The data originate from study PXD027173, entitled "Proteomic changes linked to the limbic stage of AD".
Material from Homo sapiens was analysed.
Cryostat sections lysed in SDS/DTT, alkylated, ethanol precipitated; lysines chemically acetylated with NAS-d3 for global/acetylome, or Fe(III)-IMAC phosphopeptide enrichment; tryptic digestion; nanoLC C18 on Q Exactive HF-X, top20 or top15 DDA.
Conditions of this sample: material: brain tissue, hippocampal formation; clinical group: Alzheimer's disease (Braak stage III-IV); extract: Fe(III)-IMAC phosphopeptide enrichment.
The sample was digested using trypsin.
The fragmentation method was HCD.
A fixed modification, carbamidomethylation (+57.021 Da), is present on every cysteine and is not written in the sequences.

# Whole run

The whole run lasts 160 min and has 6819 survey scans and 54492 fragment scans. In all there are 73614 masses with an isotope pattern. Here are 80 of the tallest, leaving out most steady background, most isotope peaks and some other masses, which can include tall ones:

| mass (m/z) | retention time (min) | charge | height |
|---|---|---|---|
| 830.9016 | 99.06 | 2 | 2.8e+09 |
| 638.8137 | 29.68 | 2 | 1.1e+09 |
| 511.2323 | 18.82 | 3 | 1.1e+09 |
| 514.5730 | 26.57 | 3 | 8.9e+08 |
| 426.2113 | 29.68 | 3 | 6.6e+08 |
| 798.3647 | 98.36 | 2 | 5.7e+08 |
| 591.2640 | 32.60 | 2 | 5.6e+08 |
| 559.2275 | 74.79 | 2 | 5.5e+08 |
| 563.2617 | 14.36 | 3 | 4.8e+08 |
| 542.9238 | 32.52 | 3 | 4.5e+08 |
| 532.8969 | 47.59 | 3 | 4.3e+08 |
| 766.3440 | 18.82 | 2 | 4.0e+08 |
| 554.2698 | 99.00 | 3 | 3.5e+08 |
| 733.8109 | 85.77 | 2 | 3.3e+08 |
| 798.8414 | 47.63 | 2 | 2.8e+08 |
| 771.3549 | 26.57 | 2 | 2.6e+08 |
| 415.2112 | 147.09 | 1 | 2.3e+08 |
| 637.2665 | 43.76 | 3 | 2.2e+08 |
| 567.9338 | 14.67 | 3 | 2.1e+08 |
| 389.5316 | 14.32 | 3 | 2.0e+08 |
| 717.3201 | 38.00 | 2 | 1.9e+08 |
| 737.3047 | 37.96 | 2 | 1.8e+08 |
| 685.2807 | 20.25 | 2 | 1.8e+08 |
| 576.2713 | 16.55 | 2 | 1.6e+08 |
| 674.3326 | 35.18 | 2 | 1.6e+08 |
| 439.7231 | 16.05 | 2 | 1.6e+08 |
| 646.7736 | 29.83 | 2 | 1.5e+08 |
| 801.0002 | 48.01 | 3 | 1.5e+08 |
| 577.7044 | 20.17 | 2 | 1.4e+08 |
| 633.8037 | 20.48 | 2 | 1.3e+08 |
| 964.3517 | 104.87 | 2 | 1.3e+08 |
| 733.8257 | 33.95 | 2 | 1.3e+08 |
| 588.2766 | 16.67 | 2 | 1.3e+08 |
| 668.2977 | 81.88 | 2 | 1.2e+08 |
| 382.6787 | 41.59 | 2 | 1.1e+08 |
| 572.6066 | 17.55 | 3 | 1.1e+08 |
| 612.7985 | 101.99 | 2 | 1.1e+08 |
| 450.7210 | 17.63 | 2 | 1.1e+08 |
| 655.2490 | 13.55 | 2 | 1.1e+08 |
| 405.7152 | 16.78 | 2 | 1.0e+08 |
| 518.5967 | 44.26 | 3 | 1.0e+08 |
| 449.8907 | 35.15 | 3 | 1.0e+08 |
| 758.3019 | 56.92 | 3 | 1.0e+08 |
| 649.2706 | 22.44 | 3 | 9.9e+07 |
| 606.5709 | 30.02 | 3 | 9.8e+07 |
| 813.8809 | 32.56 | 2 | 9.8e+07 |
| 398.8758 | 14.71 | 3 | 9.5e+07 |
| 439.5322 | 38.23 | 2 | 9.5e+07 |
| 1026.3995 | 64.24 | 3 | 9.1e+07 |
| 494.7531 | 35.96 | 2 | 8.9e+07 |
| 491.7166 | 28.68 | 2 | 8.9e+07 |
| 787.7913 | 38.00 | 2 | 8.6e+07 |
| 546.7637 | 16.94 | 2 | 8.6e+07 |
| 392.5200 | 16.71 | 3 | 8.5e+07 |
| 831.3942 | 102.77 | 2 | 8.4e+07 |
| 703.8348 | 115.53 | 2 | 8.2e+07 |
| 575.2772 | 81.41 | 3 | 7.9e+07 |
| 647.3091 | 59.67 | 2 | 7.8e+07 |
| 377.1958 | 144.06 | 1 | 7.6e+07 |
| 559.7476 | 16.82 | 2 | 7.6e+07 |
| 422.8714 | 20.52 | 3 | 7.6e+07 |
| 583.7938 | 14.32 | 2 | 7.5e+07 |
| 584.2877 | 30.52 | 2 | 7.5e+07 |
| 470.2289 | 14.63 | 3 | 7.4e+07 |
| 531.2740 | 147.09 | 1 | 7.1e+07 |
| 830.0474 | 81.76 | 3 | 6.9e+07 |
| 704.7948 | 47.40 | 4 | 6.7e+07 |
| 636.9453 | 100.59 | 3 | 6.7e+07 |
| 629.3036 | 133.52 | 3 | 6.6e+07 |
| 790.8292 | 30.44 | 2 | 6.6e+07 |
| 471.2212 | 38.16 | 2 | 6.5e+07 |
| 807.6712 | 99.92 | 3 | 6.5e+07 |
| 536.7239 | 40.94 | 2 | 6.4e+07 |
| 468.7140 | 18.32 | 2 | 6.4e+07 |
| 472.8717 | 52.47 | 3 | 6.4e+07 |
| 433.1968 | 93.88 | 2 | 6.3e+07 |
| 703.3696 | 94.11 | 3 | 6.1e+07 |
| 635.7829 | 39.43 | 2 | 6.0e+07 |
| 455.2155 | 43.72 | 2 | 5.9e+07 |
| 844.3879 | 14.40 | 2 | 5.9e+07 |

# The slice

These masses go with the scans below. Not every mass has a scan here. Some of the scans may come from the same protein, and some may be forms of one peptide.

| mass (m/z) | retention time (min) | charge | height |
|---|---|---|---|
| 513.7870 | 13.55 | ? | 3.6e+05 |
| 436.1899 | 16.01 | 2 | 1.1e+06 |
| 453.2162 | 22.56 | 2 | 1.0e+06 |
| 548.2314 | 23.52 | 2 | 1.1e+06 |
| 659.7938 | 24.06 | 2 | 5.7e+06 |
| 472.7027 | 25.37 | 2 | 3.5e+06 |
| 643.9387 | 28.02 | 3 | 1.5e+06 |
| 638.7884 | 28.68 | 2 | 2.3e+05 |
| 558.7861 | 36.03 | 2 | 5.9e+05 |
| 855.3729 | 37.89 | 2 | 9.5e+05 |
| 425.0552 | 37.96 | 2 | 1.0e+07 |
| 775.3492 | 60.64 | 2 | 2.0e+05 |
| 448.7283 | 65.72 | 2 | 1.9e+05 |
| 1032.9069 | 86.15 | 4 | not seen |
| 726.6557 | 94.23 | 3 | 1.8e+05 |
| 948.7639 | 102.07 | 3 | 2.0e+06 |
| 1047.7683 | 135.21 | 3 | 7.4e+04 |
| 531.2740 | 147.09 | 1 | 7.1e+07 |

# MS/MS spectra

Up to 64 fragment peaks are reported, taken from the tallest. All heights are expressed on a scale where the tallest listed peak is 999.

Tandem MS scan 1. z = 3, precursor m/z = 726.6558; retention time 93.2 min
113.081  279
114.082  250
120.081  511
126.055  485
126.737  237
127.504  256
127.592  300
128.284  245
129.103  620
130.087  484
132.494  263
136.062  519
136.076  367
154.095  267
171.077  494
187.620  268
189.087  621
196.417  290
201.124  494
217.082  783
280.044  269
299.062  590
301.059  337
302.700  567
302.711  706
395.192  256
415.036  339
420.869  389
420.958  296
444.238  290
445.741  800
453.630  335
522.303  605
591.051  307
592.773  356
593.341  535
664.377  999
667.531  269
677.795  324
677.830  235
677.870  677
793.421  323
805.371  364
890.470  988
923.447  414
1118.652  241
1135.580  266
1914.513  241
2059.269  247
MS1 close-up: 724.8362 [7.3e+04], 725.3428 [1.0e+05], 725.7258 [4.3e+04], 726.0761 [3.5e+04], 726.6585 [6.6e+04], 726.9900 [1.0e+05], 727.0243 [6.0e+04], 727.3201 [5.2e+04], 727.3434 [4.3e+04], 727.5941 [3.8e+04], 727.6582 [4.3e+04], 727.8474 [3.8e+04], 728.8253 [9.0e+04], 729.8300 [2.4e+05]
Fragment matches: 120.081 is imm(F); 189.087 is a2; 217.082 is b2; 445.741 is y8 2+; 522.303 is y4; 593.341 is y5; 664.377 is y6; 793.421 is y7; 890.470 is y8
First choice: SEPS(ph)HLNGPSSDPEAAFLSR
Probability correct: 55%
Alternatives: SEPSHLNGPS(ph)SDPEAAFLSR [20%]; SEPSHLNGPSS(ph)DPEAAFLSR [10%]
Same sequence; the site is what is uncertain.
Protein: Isoform 4 of Serine/threonine-protein kinase WNK1 (WNK1, Q9H4A3-5) (or a close relative)

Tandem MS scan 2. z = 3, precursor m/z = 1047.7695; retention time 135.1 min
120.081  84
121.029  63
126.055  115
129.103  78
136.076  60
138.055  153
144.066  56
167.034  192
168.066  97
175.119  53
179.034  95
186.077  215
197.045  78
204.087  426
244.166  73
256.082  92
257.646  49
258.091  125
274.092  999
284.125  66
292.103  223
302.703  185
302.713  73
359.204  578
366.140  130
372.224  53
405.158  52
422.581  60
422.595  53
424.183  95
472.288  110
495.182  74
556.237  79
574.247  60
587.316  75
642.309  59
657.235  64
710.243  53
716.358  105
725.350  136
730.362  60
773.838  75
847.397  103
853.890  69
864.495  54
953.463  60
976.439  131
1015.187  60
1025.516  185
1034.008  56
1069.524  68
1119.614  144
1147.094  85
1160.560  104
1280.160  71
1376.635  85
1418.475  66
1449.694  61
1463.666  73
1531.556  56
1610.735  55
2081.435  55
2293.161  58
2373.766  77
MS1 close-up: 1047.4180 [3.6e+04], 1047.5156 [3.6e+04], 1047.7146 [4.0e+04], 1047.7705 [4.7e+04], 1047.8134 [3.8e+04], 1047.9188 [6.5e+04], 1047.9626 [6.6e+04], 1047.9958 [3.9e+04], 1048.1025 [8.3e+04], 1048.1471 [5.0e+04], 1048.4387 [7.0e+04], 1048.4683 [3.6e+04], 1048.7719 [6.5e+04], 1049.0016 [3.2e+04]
Fragment matches: 120.081 is imm(F); 136.076 is imm(Y); 175.119 is y1; 359.204 is y3; 405.158 is b4; 472.288 is y4; 587.316 is y5; 716.358 is y6; 847.397 is y7; 976.439 is y8; 1160.560 is y10; 1376.635 is y12; 1418.475 is b12; 1463.666 is y13; 1531.556 is b13; 1610.735 is y14
First choice: TDSTHSSNESEY(ph)IFSSEIAEMEDIPSR
Probability correct: 30%
Alternatives: TDSTHS(ph)SNESEYIFSSEIAEMEDIPSR [20%]; TDSTHSS(ph)NESEYIFSSEIAEMEDIPSR [15%]; TDSTHSSNES(ph)EYIFSSEIAEMEDIPSR [10%]
Same sequence; the site is what is uncertain.
Protein: Unconventional myosin-Va (MYO5A, Q9Y4I1), if the peptide is right

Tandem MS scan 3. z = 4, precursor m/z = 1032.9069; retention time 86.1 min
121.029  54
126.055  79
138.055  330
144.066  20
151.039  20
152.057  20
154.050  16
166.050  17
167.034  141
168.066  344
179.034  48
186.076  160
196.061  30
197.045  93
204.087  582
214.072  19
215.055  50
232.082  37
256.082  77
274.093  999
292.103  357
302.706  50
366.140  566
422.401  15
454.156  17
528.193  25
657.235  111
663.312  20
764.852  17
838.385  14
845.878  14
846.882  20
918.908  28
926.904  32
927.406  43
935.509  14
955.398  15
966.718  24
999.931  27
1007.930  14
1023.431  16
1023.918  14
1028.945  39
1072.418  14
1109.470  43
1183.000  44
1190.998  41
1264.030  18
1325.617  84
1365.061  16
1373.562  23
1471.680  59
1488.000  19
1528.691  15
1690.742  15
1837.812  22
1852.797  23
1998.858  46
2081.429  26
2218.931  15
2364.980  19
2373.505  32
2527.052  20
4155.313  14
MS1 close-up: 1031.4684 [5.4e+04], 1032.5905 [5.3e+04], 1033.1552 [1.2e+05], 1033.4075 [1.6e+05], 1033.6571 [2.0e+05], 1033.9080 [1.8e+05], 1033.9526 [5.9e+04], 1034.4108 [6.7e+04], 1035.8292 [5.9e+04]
Fragment matches: none
First choice: unidentified

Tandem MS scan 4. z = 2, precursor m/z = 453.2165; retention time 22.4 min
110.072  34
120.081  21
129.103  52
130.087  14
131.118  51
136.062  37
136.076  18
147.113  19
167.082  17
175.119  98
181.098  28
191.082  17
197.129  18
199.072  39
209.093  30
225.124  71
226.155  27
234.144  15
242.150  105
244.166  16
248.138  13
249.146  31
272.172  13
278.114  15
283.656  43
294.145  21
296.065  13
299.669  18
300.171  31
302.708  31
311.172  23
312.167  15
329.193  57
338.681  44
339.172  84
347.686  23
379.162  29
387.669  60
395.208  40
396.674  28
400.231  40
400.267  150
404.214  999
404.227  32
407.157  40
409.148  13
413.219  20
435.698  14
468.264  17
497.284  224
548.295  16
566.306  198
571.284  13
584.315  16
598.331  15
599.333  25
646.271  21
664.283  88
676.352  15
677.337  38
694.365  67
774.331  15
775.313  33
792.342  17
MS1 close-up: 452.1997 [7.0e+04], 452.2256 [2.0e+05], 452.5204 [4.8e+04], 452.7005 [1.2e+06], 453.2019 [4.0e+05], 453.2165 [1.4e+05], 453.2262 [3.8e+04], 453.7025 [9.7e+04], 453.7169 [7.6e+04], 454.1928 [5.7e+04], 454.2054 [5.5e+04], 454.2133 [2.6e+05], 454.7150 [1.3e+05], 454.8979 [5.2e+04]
Fragment matches: 175.119 is y1; 225.124 is b2-NH3; 242.150 is b2; 249.146 is y5 2+; 272.172 is y2; 283.656 is y6-H3PO4 2+; 311.172 is b3-H3PO4; 312.167 is y3-NH3; 329.193 is y3; 347.686 is y7-H3PO4 2+; 387.669 is y7-H2O 2+; 396.674 is y7 2+; 400.231 is y4; 404.227 is prec-H3PO4 2+; 409.148 is b3; 497.284 is y5; 566.306 is y6-H3PO4; 646.271 is y6-H2O; 664.283 is y6; 694.365 is y7-H3PO4; 774.331 is y7-H2O; 775.313 is y7-NH3; 792.342 is y7
First choice: IQS(ph)PAGPR
Probability correct: 99%
Protein: Catenin alpha-3 (CTNNA3, Q9UI47)

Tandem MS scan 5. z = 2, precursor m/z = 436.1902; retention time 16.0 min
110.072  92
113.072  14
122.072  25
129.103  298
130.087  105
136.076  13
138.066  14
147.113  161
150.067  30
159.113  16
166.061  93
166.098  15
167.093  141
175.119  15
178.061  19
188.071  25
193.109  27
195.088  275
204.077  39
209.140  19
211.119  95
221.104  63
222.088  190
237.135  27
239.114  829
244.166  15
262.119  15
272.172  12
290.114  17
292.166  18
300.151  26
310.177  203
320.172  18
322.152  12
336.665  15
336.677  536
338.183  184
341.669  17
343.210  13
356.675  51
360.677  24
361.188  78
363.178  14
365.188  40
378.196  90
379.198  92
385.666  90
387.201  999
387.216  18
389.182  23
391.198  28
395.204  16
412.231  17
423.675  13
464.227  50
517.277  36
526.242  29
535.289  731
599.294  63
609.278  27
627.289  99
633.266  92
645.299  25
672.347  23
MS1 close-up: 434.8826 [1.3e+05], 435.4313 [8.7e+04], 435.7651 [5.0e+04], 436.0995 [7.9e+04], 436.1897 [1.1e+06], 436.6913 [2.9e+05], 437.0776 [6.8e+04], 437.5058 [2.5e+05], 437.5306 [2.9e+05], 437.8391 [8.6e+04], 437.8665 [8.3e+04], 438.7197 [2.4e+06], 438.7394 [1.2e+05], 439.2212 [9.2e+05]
Fragment matches: 110.072 is imm(H); 129.103 is y1-H2O; 130.087 is y1-NH3; 136.076 is imm(Y); 147.113 is y1; 209.140 is HV-CO internal; 211.119 is a2; 221.104 is b2-H2O; 237.135 is HV internal; 239.114 is b2; 292.166 is y2-H2O; 310.177 is y2; 320.172 is b3-H2O; 336.677 is y6-H3PO4 2+; 338.183 is b3; 379.198 is y3-H3PO4; 385.666 is y6 2+; 387.201 is prec-H3PO4 2+; 395.204 is b4; 464.227 is b5-H3PO4; 535.289 is y5-H3PO4; 627.289 is b6-H3PO4; 633.266 is y5; 672.347 is y6-H3PO4
First choice: THVGS(ph)YK
Probability correct: 99%
Protein: G-rich sequence factor 1 (GRSF1, Q12849)

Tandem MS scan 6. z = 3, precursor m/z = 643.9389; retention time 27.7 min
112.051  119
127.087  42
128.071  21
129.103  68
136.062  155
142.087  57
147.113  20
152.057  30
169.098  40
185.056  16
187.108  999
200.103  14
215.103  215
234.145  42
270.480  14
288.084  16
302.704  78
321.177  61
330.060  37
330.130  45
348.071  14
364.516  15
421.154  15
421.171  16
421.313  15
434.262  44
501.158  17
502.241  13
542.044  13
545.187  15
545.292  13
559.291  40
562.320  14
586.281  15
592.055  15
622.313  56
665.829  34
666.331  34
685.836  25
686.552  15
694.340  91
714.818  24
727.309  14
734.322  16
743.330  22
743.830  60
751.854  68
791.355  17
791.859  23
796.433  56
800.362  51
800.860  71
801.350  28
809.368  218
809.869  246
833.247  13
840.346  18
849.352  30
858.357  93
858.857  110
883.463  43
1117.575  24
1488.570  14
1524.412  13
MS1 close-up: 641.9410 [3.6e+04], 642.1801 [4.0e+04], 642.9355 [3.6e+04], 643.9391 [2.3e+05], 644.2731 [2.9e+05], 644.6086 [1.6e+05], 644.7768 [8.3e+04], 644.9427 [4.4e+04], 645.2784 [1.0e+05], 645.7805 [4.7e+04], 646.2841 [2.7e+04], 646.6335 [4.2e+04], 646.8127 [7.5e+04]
Fragment matches: 129.103 is y1-H2O; 147.113 is y1; 187.108 is a2; 215.103 is b2; 234.145 is y2; 288.084 is DDG internal; 321.177 is y3; 330.130 is b3; 434.262 is y4; 545.292 is y5-NH3; 559.291 is y10 2+; 562.320 is y5; 622.313 is y12-H3PO4 2+; 665.829 is y13-H3PO4 2+; 666.331 is y13-H3PO4 2+ isotope; 694.340 is y14-H3PO4 2+; 714.818 is y13 2+; 734.322 is y14-H2O 2+; 743.330 is y14 2+; 751.854 is y15-H3PO4 2+; 796.433 is y7; 809.368 is y16-H3PO4 2+; 809.869 is y16-H3PO4 2+ isotope; 849.352 is y16-H2O 2+; 858.357 is y16 2+; 858.857 is y16 2+ isotope; 883.463 is y8; 1117.575 is y10
First choice: DVDDGSGS(ph)PHSPHQLSSK
Probability correct: 95%
Protein: Isoform 4 of Serine/threonine-protein kinase WNK1 (WNK1, Q9H4A3-5) (or a close relative)

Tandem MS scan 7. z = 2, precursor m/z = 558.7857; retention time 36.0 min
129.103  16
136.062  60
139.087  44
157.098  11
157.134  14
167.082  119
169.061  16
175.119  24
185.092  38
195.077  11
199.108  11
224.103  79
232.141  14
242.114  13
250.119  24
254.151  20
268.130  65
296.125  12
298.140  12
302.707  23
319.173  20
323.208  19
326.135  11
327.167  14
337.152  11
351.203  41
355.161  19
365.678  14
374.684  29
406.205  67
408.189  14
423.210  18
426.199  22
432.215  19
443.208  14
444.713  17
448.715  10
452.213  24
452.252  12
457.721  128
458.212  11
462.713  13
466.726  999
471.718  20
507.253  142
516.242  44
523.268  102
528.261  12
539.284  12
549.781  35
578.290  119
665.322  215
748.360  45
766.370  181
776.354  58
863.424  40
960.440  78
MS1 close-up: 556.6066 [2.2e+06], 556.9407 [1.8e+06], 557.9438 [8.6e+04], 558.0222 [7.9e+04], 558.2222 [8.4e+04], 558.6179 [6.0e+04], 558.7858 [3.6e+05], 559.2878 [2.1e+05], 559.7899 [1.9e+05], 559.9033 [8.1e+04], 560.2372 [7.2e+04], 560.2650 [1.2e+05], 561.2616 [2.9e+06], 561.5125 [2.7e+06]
Fragment matches: 139.087 is S(-h2o)P-CO internal; 157.134 is a2; 167.082 is S(-h2o)P internal; 175.119 is y1; 199.108 is PT internal; 232.141 is y2; 250.119 is S(-h2o)PT-H2O internal; 254.151 is b3; 268.130 is S(-h2o)PT internal; 319.173 is y3; 323.208 is a4; 351.203 is b4; 355.161 is S(-h2o)PTS internal; 374.684 is y8-H2O 2+; 406.205 is y4; 423.210 is y9-H2O 2+; 432.215 is y9 2+; 452.252 is b5; 457.721 is y10-H2O 2+; 458.212 is y10-NH3 2+; 466.726 is y10 2+; 507.253 is y5; 523.268 is y11 2+; 539.284 is b6; 549.781 is prec-H2O 2+; 578.290 is y6; 665.322 is y7; 748.360 is y8-H2O; 766.370 is y8; 863.424 is y9
First choice: AIS(-h2o)PTSATSSGR
Probability correct: 90%
Protein: Unconventional myosin-Va (MYO5A, Q9Y4I1)

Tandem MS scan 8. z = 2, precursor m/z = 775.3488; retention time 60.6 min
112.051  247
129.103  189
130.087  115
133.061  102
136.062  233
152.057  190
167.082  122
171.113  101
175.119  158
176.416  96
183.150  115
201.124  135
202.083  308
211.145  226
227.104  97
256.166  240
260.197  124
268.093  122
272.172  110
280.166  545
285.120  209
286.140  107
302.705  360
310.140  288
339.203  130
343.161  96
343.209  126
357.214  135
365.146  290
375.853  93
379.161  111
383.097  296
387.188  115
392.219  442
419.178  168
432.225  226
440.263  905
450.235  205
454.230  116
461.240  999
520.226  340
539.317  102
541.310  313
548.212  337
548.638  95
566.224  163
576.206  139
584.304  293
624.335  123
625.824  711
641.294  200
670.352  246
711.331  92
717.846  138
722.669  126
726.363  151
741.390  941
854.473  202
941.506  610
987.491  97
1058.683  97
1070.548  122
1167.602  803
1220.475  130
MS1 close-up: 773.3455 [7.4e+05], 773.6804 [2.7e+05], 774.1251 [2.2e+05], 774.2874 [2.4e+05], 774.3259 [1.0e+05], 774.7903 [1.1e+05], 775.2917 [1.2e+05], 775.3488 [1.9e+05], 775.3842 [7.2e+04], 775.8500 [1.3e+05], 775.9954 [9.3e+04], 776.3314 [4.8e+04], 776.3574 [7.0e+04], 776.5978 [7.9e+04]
Fragment matches: 175.119 is y1; 201.124 is SI internal; 202.083 is b2; 227.104 is PE internal; 285.120 is b3-H3PO4; 343.209 is y3; 383.097 is b3; 440.263 is y4; 541.310 is y5; 584.304 is y11 2+; 625.824 is y12-H3PO4 2+; 670.352 is y6; 711.331 is b7-H3PO4; 726.363 is prec-H3PO4 2+; 741.390 is y7; 854.473 is y8; 941.506 is y9; 1070.548 is y10; 1167.602 is y11
First choice: SNT(ph)PESIAETPPAR
Probability correct: 98%
Protein: Insulin receptor substrate 2 (IRS2, Q9Y4H2)

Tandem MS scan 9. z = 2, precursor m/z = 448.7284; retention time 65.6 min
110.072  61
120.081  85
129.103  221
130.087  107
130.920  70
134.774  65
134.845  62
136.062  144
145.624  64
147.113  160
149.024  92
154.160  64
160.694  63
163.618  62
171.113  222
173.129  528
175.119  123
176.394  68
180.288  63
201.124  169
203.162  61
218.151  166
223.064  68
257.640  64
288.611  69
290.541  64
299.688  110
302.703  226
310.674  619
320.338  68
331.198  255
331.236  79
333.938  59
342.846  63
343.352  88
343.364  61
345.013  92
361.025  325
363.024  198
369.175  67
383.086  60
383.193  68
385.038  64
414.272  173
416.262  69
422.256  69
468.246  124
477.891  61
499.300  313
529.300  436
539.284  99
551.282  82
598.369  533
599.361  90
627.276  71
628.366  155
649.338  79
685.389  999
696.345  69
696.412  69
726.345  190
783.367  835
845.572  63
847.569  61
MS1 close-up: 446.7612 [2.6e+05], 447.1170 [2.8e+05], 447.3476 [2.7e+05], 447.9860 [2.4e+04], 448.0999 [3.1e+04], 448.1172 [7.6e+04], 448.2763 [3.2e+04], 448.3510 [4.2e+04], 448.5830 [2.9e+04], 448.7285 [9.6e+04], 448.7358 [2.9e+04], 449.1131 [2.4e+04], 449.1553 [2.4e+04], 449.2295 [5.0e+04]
Fragment matches: 129.103 is y1-H2O; 130.087 is y1-NH3; 147.113 is y1; 171.113 is b2; 201.124 is y2-NH3; 218.151 is y2; 331.236 is y3; 414.272 is y4-H3PO4; 468.246 is b5-H3PO4; 529.300 is y5-H3PO4; 627.276 is y5; 628.366 is y6-H3PO4; 685.389 is y7-H3PO4; 726.345 is y6; 783.367 is y7
First choice: LGVDT(ph)IAK
Probability correct: 99%
Protein: UBX domain-containing protein 6 (UBXN6, Q9BZV1)

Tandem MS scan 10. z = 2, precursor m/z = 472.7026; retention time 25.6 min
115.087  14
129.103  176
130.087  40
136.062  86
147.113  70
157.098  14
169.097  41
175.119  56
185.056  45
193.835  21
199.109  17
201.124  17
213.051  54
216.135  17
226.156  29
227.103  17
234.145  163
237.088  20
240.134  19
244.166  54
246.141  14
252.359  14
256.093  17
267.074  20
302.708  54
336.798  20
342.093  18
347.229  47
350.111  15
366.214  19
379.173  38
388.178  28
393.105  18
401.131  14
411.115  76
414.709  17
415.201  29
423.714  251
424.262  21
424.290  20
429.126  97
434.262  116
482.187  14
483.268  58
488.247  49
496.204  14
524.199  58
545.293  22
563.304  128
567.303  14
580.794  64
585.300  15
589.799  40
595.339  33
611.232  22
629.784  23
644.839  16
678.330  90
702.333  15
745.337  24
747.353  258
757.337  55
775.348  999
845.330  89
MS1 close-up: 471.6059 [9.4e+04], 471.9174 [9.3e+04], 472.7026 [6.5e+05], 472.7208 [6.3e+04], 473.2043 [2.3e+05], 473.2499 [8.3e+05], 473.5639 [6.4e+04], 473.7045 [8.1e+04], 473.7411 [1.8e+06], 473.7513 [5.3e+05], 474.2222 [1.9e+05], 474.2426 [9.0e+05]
Fragment matches: 129.103 is y1-H2O; 130.087 is y1-NH3; 147.113 is y1; 169.097 is b2-H3PO4; 216.135 is y2-H2O; 234.145 is y2; 267.074 is b2; 347.229 is y3; 423.714 is prec-H3PO4 2+; 434.262 is y4; 545.293 is y5-H2O; 563.304 is y5; 678.330 is y6; 747.353 is y7-H3PO4; 845.330 is y7
First choice: VS(ph)DESLSK
Probability correct: 99%
Protein: Sodium-dependent phosphate transporter 2 (SLC20A2, Q08357)

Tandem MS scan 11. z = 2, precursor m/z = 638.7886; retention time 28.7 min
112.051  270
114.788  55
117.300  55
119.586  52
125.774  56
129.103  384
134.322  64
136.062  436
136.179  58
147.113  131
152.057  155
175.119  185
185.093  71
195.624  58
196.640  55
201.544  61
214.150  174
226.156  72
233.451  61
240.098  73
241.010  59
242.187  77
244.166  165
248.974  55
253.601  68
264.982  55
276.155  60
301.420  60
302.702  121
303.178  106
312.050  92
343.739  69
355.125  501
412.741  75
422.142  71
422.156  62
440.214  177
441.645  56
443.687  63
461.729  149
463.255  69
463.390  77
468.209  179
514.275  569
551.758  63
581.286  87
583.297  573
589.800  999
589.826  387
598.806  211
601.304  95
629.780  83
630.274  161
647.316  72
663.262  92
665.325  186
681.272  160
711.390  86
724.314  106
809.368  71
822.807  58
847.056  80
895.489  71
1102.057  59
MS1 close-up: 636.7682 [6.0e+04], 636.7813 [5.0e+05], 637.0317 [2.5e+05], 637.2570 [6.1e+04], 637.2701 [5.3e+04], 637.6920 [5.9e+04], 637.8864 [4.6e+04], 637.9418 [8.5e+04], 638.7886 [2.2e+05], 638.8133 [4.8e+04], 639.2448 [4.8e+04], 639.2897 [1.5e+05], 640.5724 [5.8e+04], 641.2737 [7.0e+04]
Fragment matches: 175.119 is y1; 240.098 is b2; 242.187 is LK internal; 303.178 is y2; 355.125 is b3; 412.741 is y7-H3PO4 2+; 440.214 is a4; 461.729 is y7 2+; 468.209 is b4; 514.275 is y4; 583.297 is y5-H3PO4; 589.800 is prec-H3PO4 2+; 629.780 is prec-H2O 2+; 630.274 is prec-NH3 2+; 663.262 is y5-H2O; 665.325 is b6-H3PO4; 681.272 is y5; 711.390 is y6-H3PO4; 809.368 is y6
First choice: (pyro)-QQDLKS(ph)PNQR
Probability correct: 99%
Protein: Catenin alpha-3 (CTNNA3, Q9UI47)

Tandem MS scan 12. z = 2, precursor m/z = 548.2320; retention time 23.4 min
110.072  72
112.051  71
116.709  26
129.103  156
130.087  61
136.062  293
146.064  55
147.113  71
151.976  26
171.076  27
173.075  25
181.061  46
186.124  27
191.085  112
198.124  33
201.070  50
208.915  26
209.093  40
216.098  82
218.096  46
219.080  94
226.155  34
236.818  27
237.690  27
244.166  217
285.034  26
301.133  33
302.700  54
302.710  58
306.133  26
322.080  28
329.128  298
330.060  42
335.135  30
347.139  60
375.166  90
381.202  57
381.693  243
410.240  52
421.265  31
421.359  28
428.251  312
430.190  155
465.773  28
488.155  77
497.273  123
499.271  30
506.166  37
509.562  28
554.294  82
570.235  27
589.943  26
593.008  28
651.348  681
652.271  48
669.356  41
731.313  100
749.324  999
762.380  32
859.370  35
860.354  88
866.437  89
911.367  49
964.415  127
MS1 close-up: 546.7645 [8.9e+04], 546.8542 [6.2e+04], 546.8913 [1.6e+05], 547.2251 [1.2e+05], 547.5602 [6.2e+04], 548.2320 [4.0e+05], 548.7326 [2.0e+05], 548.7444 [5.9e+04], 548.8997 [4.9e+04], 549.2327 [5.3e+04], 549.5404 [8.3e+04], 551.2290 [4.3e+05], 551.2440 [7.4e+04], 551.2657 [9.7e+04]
Fragment matches: 129.103 is y1-H2O; 130.087 is y1-NH3; 147.113 is y1; 191.085 is a2; 201.070 is b2-H2O; 216.098 is SQ internal; 219.080 is b2; 226.155 is y2-H2O; 244.166 is y2; 322.080 is PGS(ph) internal; 329.128 is b3-H2O; 347.139 is b3; 375.166 is y7 2+; 410.240 is y4-H2O; 428.251 is y4; 430.190 is y8-H2O 2+; 497.273 is y5-H3PO4; 506.166 is PGS(ph)PS internal; 554.294 is y6-H3PO4; 570.235 is b6-H3PO4; 651.348 is y7-H3PO4; 652.271 is y6; 731.313 is y7-H2O; 749.324 is y7; 859.370 is y8-H2O; 860.354 is y8-NH3; 866.437 is y9-H3PO4; 964.415 is y9
First choice: MSQPGS(ph)PSPK
Probability correct: 95%
Protein: Chromodomain-helicase-DNA-binding protein 4 (CHD4, Q14839)

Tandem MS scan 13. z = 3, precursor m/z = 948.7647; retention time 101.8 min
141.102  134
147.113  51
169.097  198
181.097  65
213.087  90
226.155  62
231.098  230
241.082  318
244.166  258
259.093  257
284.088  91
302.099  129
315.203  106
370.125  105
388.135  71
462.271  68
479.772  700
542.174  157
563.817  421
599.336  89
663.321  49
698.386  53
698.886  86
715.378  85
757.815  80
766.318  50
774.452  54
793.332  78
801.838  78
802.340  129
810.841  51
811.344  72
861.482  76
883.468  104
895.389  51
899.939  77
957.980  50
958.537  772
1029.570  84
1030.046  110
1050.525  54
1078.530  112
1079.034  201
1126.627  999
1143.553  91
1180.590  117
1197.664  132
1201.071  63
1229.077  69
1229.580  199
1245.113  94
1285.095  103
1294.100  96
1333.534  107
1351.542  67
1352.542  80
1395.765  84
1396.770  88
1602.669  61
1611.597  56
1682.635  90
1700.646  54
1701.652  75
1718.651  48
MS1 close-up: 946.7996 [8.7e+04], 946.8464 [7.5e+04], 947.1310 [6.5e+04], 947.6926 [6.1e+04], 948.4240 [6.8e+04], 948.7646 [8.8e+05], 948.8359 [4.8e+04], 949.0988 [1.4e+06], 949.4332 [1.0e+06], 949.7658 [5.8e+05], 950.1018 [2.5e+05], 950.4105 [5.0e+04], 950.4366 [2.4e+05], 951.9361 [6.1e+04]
Fragment matches: 141.102 is AP-CO internal; 147.113 is y1; 169.097 is AP internal; 226.155 is y2-H2O; 231.098 is a2; 241.082 is b2-H2O; 244.166 is y2; 259.093 is b2; 284.088 is EGD-H2O internal; 302.099 is EGD internal; 315.203 is y3; 370.125 is b3-H2O; 388.135 is b3; 462.271 is y4; 479.772 is y9 2+; 542.174 is b5-H2O; 563.817 is y11 2+; 599.336 is y12 2+; 698.386 is y14 2+; 698.886 is y14 2+ isotope; 774.452 is y7; 810.841 is b16-H3PO4 2+; 811.344 is b16-H3PO4 2+ isotope; 861.482 is y8; 958.537 is y9; 1029.570 is y10; 1078.530 is y21 2+; 1079.034 is y21 2+ isotope; 1126.627 is y11; 1197.664 is y12; 1229.077 is y24 2+; 1285.095 is y25-NH3 2+; 1351.542 is b13-H3PO4; 1352.542 is b13-H3PO4 isotope; 1395.765 is y14; 1396.770 is y14 isotope; 1700.646 is b16-H2O; 1701.652 is b16-H2O isotope; 1718.651 is b16
First choice: EEEGDEGGQTHLS(ph)PTAPAPSAQLFAPK
Probability correct: 85%
Alternatives: EEEGDEGGQT(ph)HLSPTAPAPSAQLFAPK [10%]
Same sequence; the site is what is uncertain.
Protein: Myotubularin-related protein 5 (SBF1, O95248)

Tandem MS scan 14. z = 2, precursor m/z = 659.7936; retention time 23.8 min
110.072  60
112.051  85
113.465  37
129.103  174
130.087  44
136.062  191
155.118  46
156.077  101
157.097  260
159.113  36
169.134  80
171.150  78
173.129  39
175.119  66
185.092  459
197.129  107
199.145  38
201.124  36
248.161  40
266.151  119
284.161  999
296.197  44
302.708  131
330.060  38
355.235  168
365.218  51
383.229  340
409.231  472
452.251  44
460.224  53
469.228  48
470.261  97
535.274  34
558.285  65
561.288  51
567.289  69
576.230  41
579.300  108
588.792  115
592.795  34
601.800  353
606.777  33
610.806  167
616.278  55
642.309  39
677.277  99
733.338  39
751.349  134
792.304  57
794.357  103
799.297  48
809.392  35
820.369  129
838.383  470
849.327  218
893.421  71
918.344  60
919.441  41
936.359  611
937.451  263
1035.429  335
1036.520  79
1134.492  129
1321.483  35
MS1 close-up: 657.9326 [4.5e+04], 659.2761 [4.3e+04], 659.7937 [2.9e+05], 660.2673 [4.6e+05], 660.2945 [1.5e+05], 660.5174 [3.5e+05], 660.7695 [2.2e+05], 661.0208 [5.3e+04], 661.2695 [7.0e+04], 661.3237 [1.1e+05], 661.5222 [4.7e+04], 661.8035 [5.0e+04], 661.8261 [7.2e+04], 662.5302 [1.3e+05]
Fragment matches: none
First choice: not identified

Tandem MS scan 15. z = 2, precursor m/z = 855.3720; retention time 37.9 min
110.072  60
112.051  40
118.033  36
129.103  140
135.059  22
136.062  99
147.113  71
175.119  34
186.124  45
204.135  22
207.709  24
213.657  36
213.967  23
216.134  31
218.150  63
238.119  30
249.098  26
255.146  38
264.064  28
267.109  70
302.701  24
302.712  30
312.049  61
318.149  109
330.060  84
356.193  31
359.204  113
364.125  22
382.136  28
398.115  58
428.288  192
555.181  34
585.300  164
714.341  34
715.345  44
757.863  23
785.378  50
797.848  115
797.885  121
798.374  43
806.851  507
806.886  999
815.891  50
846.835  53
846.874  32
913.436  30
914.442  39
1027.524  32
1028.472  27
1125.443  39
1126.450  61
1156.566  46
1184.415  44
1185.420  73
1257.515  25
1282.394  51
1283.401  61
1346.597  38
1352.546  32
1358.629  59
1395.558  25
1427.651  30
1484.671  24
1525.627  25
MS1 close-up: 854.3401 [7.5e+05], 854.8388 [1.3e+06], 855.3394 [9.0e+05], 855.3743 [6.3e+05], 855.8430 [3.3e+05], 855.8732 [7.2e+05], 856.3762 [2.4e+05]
Fragment matches: 175.119 is y1; 186.124 is b2; 255.146 is b3-H3PO4; 359.204 is y3; 555.181 is b5; 585.300 is y5; 714.341 is y6; 785.378 is y7; 913.436 is y8; 1125.443 is b10
First choice: KGS(ph)SDELQAEPEPSR
Probability correct: 50%
Alternatives: KGSS(ph)DELQAEPEPSR [40%]
Same sequence; the site is what is uncertain.
Protein: Isoform 8 of Disks large homolog 1 (DLG1, Q12959-8) (or a close relative)

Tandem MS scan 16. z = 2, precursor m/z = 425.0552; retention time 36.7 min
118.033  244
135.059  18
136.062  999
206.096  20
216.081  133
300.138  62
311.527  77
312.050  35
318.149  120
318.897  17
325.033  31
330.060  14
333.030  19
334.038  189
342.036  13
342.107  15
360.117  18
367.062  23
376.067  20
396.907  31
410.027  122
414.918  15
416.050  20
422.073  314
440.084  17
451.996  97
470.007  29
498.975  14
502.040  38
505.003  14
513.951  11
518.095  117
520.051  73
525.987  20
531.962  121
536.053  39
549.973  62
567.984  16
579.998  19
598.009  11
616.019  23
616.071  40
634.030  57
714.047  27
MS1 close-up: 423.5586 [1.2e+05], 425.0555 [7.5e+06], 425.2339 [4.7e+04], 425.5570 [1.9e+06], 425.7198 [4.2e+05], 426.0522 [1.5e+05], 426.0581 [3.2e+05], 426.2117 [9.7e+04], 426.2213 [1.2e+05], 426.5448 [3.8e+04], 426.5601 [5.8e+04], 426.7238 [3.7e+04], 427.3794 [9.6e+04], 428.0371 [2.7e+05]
Fragment matches: none
First choice: unassigned

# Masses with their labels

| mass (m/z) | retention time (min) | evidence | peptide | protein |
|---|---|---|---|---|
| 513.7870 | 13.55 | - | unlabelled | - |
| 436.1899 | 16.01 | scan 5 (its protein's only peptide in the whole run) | THVGS(ph)YK | GRSF1 (rests on one peptide) |
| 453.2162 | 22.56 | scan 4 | IQS(ph)PAGPR | CTNNA3 |
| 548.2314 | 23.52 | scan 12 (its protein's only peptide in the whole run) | MSQPGS(ph)PSPK | CHD4 (rests on one peptide) |
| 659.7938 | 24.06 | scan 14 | unlabelled | - |
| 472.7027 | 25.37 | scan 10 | VS(ph)DESLSK | SLC20A2 |
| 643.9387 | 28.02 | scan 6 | DVDDGSGS(ph)PHSPHQLSSK | WNK1 (or a close relative) |
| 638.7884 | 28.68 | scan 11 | (pyro)-QQDLKS(ph)PNQR | CTNNA3 |
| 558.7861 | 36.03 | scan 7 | AIS(-h2o)PTSATSSGR | MYO5A |
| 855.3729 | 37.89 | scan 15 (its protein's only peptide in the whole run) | KGS(ph)SDELQAEPEPSR (site uncertain) | DLG1 (or a close relative) (rests on one peptide) |
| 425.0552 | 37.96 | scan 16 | unlabelled | - |
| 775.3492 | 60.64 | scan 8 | SNT(ph)PESIAETPPAR | IRS2 |
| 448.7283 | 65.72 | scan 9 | LGVDT(ph)IAK | UBXN6 |
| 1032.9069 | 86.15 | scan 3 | unlabelled | - |
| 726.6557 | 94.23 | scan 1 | SEPS(ph)HLNGPSSDPEAAFLSR (site uncertain) | WNK1 (or a close relative) |
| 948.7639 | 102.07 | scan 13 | EEEGDEGGQTHLS(ph)PTAPAPSAQLFAPK (site uncertain) | SBF1 |
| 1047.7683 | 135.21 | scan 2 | TDSTHSSNESEY(ph)IFSSEIAEMEDIPSR (only a guess) | MYO5A, if the peptide is right |
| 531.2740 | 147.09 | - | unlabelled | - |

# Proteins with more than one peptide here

- Scans 1 and 6: 2 peptides of Isoform 4 of Serine/threonine-protein kinase WNK1 (WNK1, Q9H4A3-5). These scans cover residues 2254-2291 of its 2634 residues. Each could also come from a close relative.
- Scans 4 and 11: 2 peptides of Catenin alpha-3 (CTNNA3, Q9UI47). These scans cover residues 192-201 and 835-842 of its 895 residues.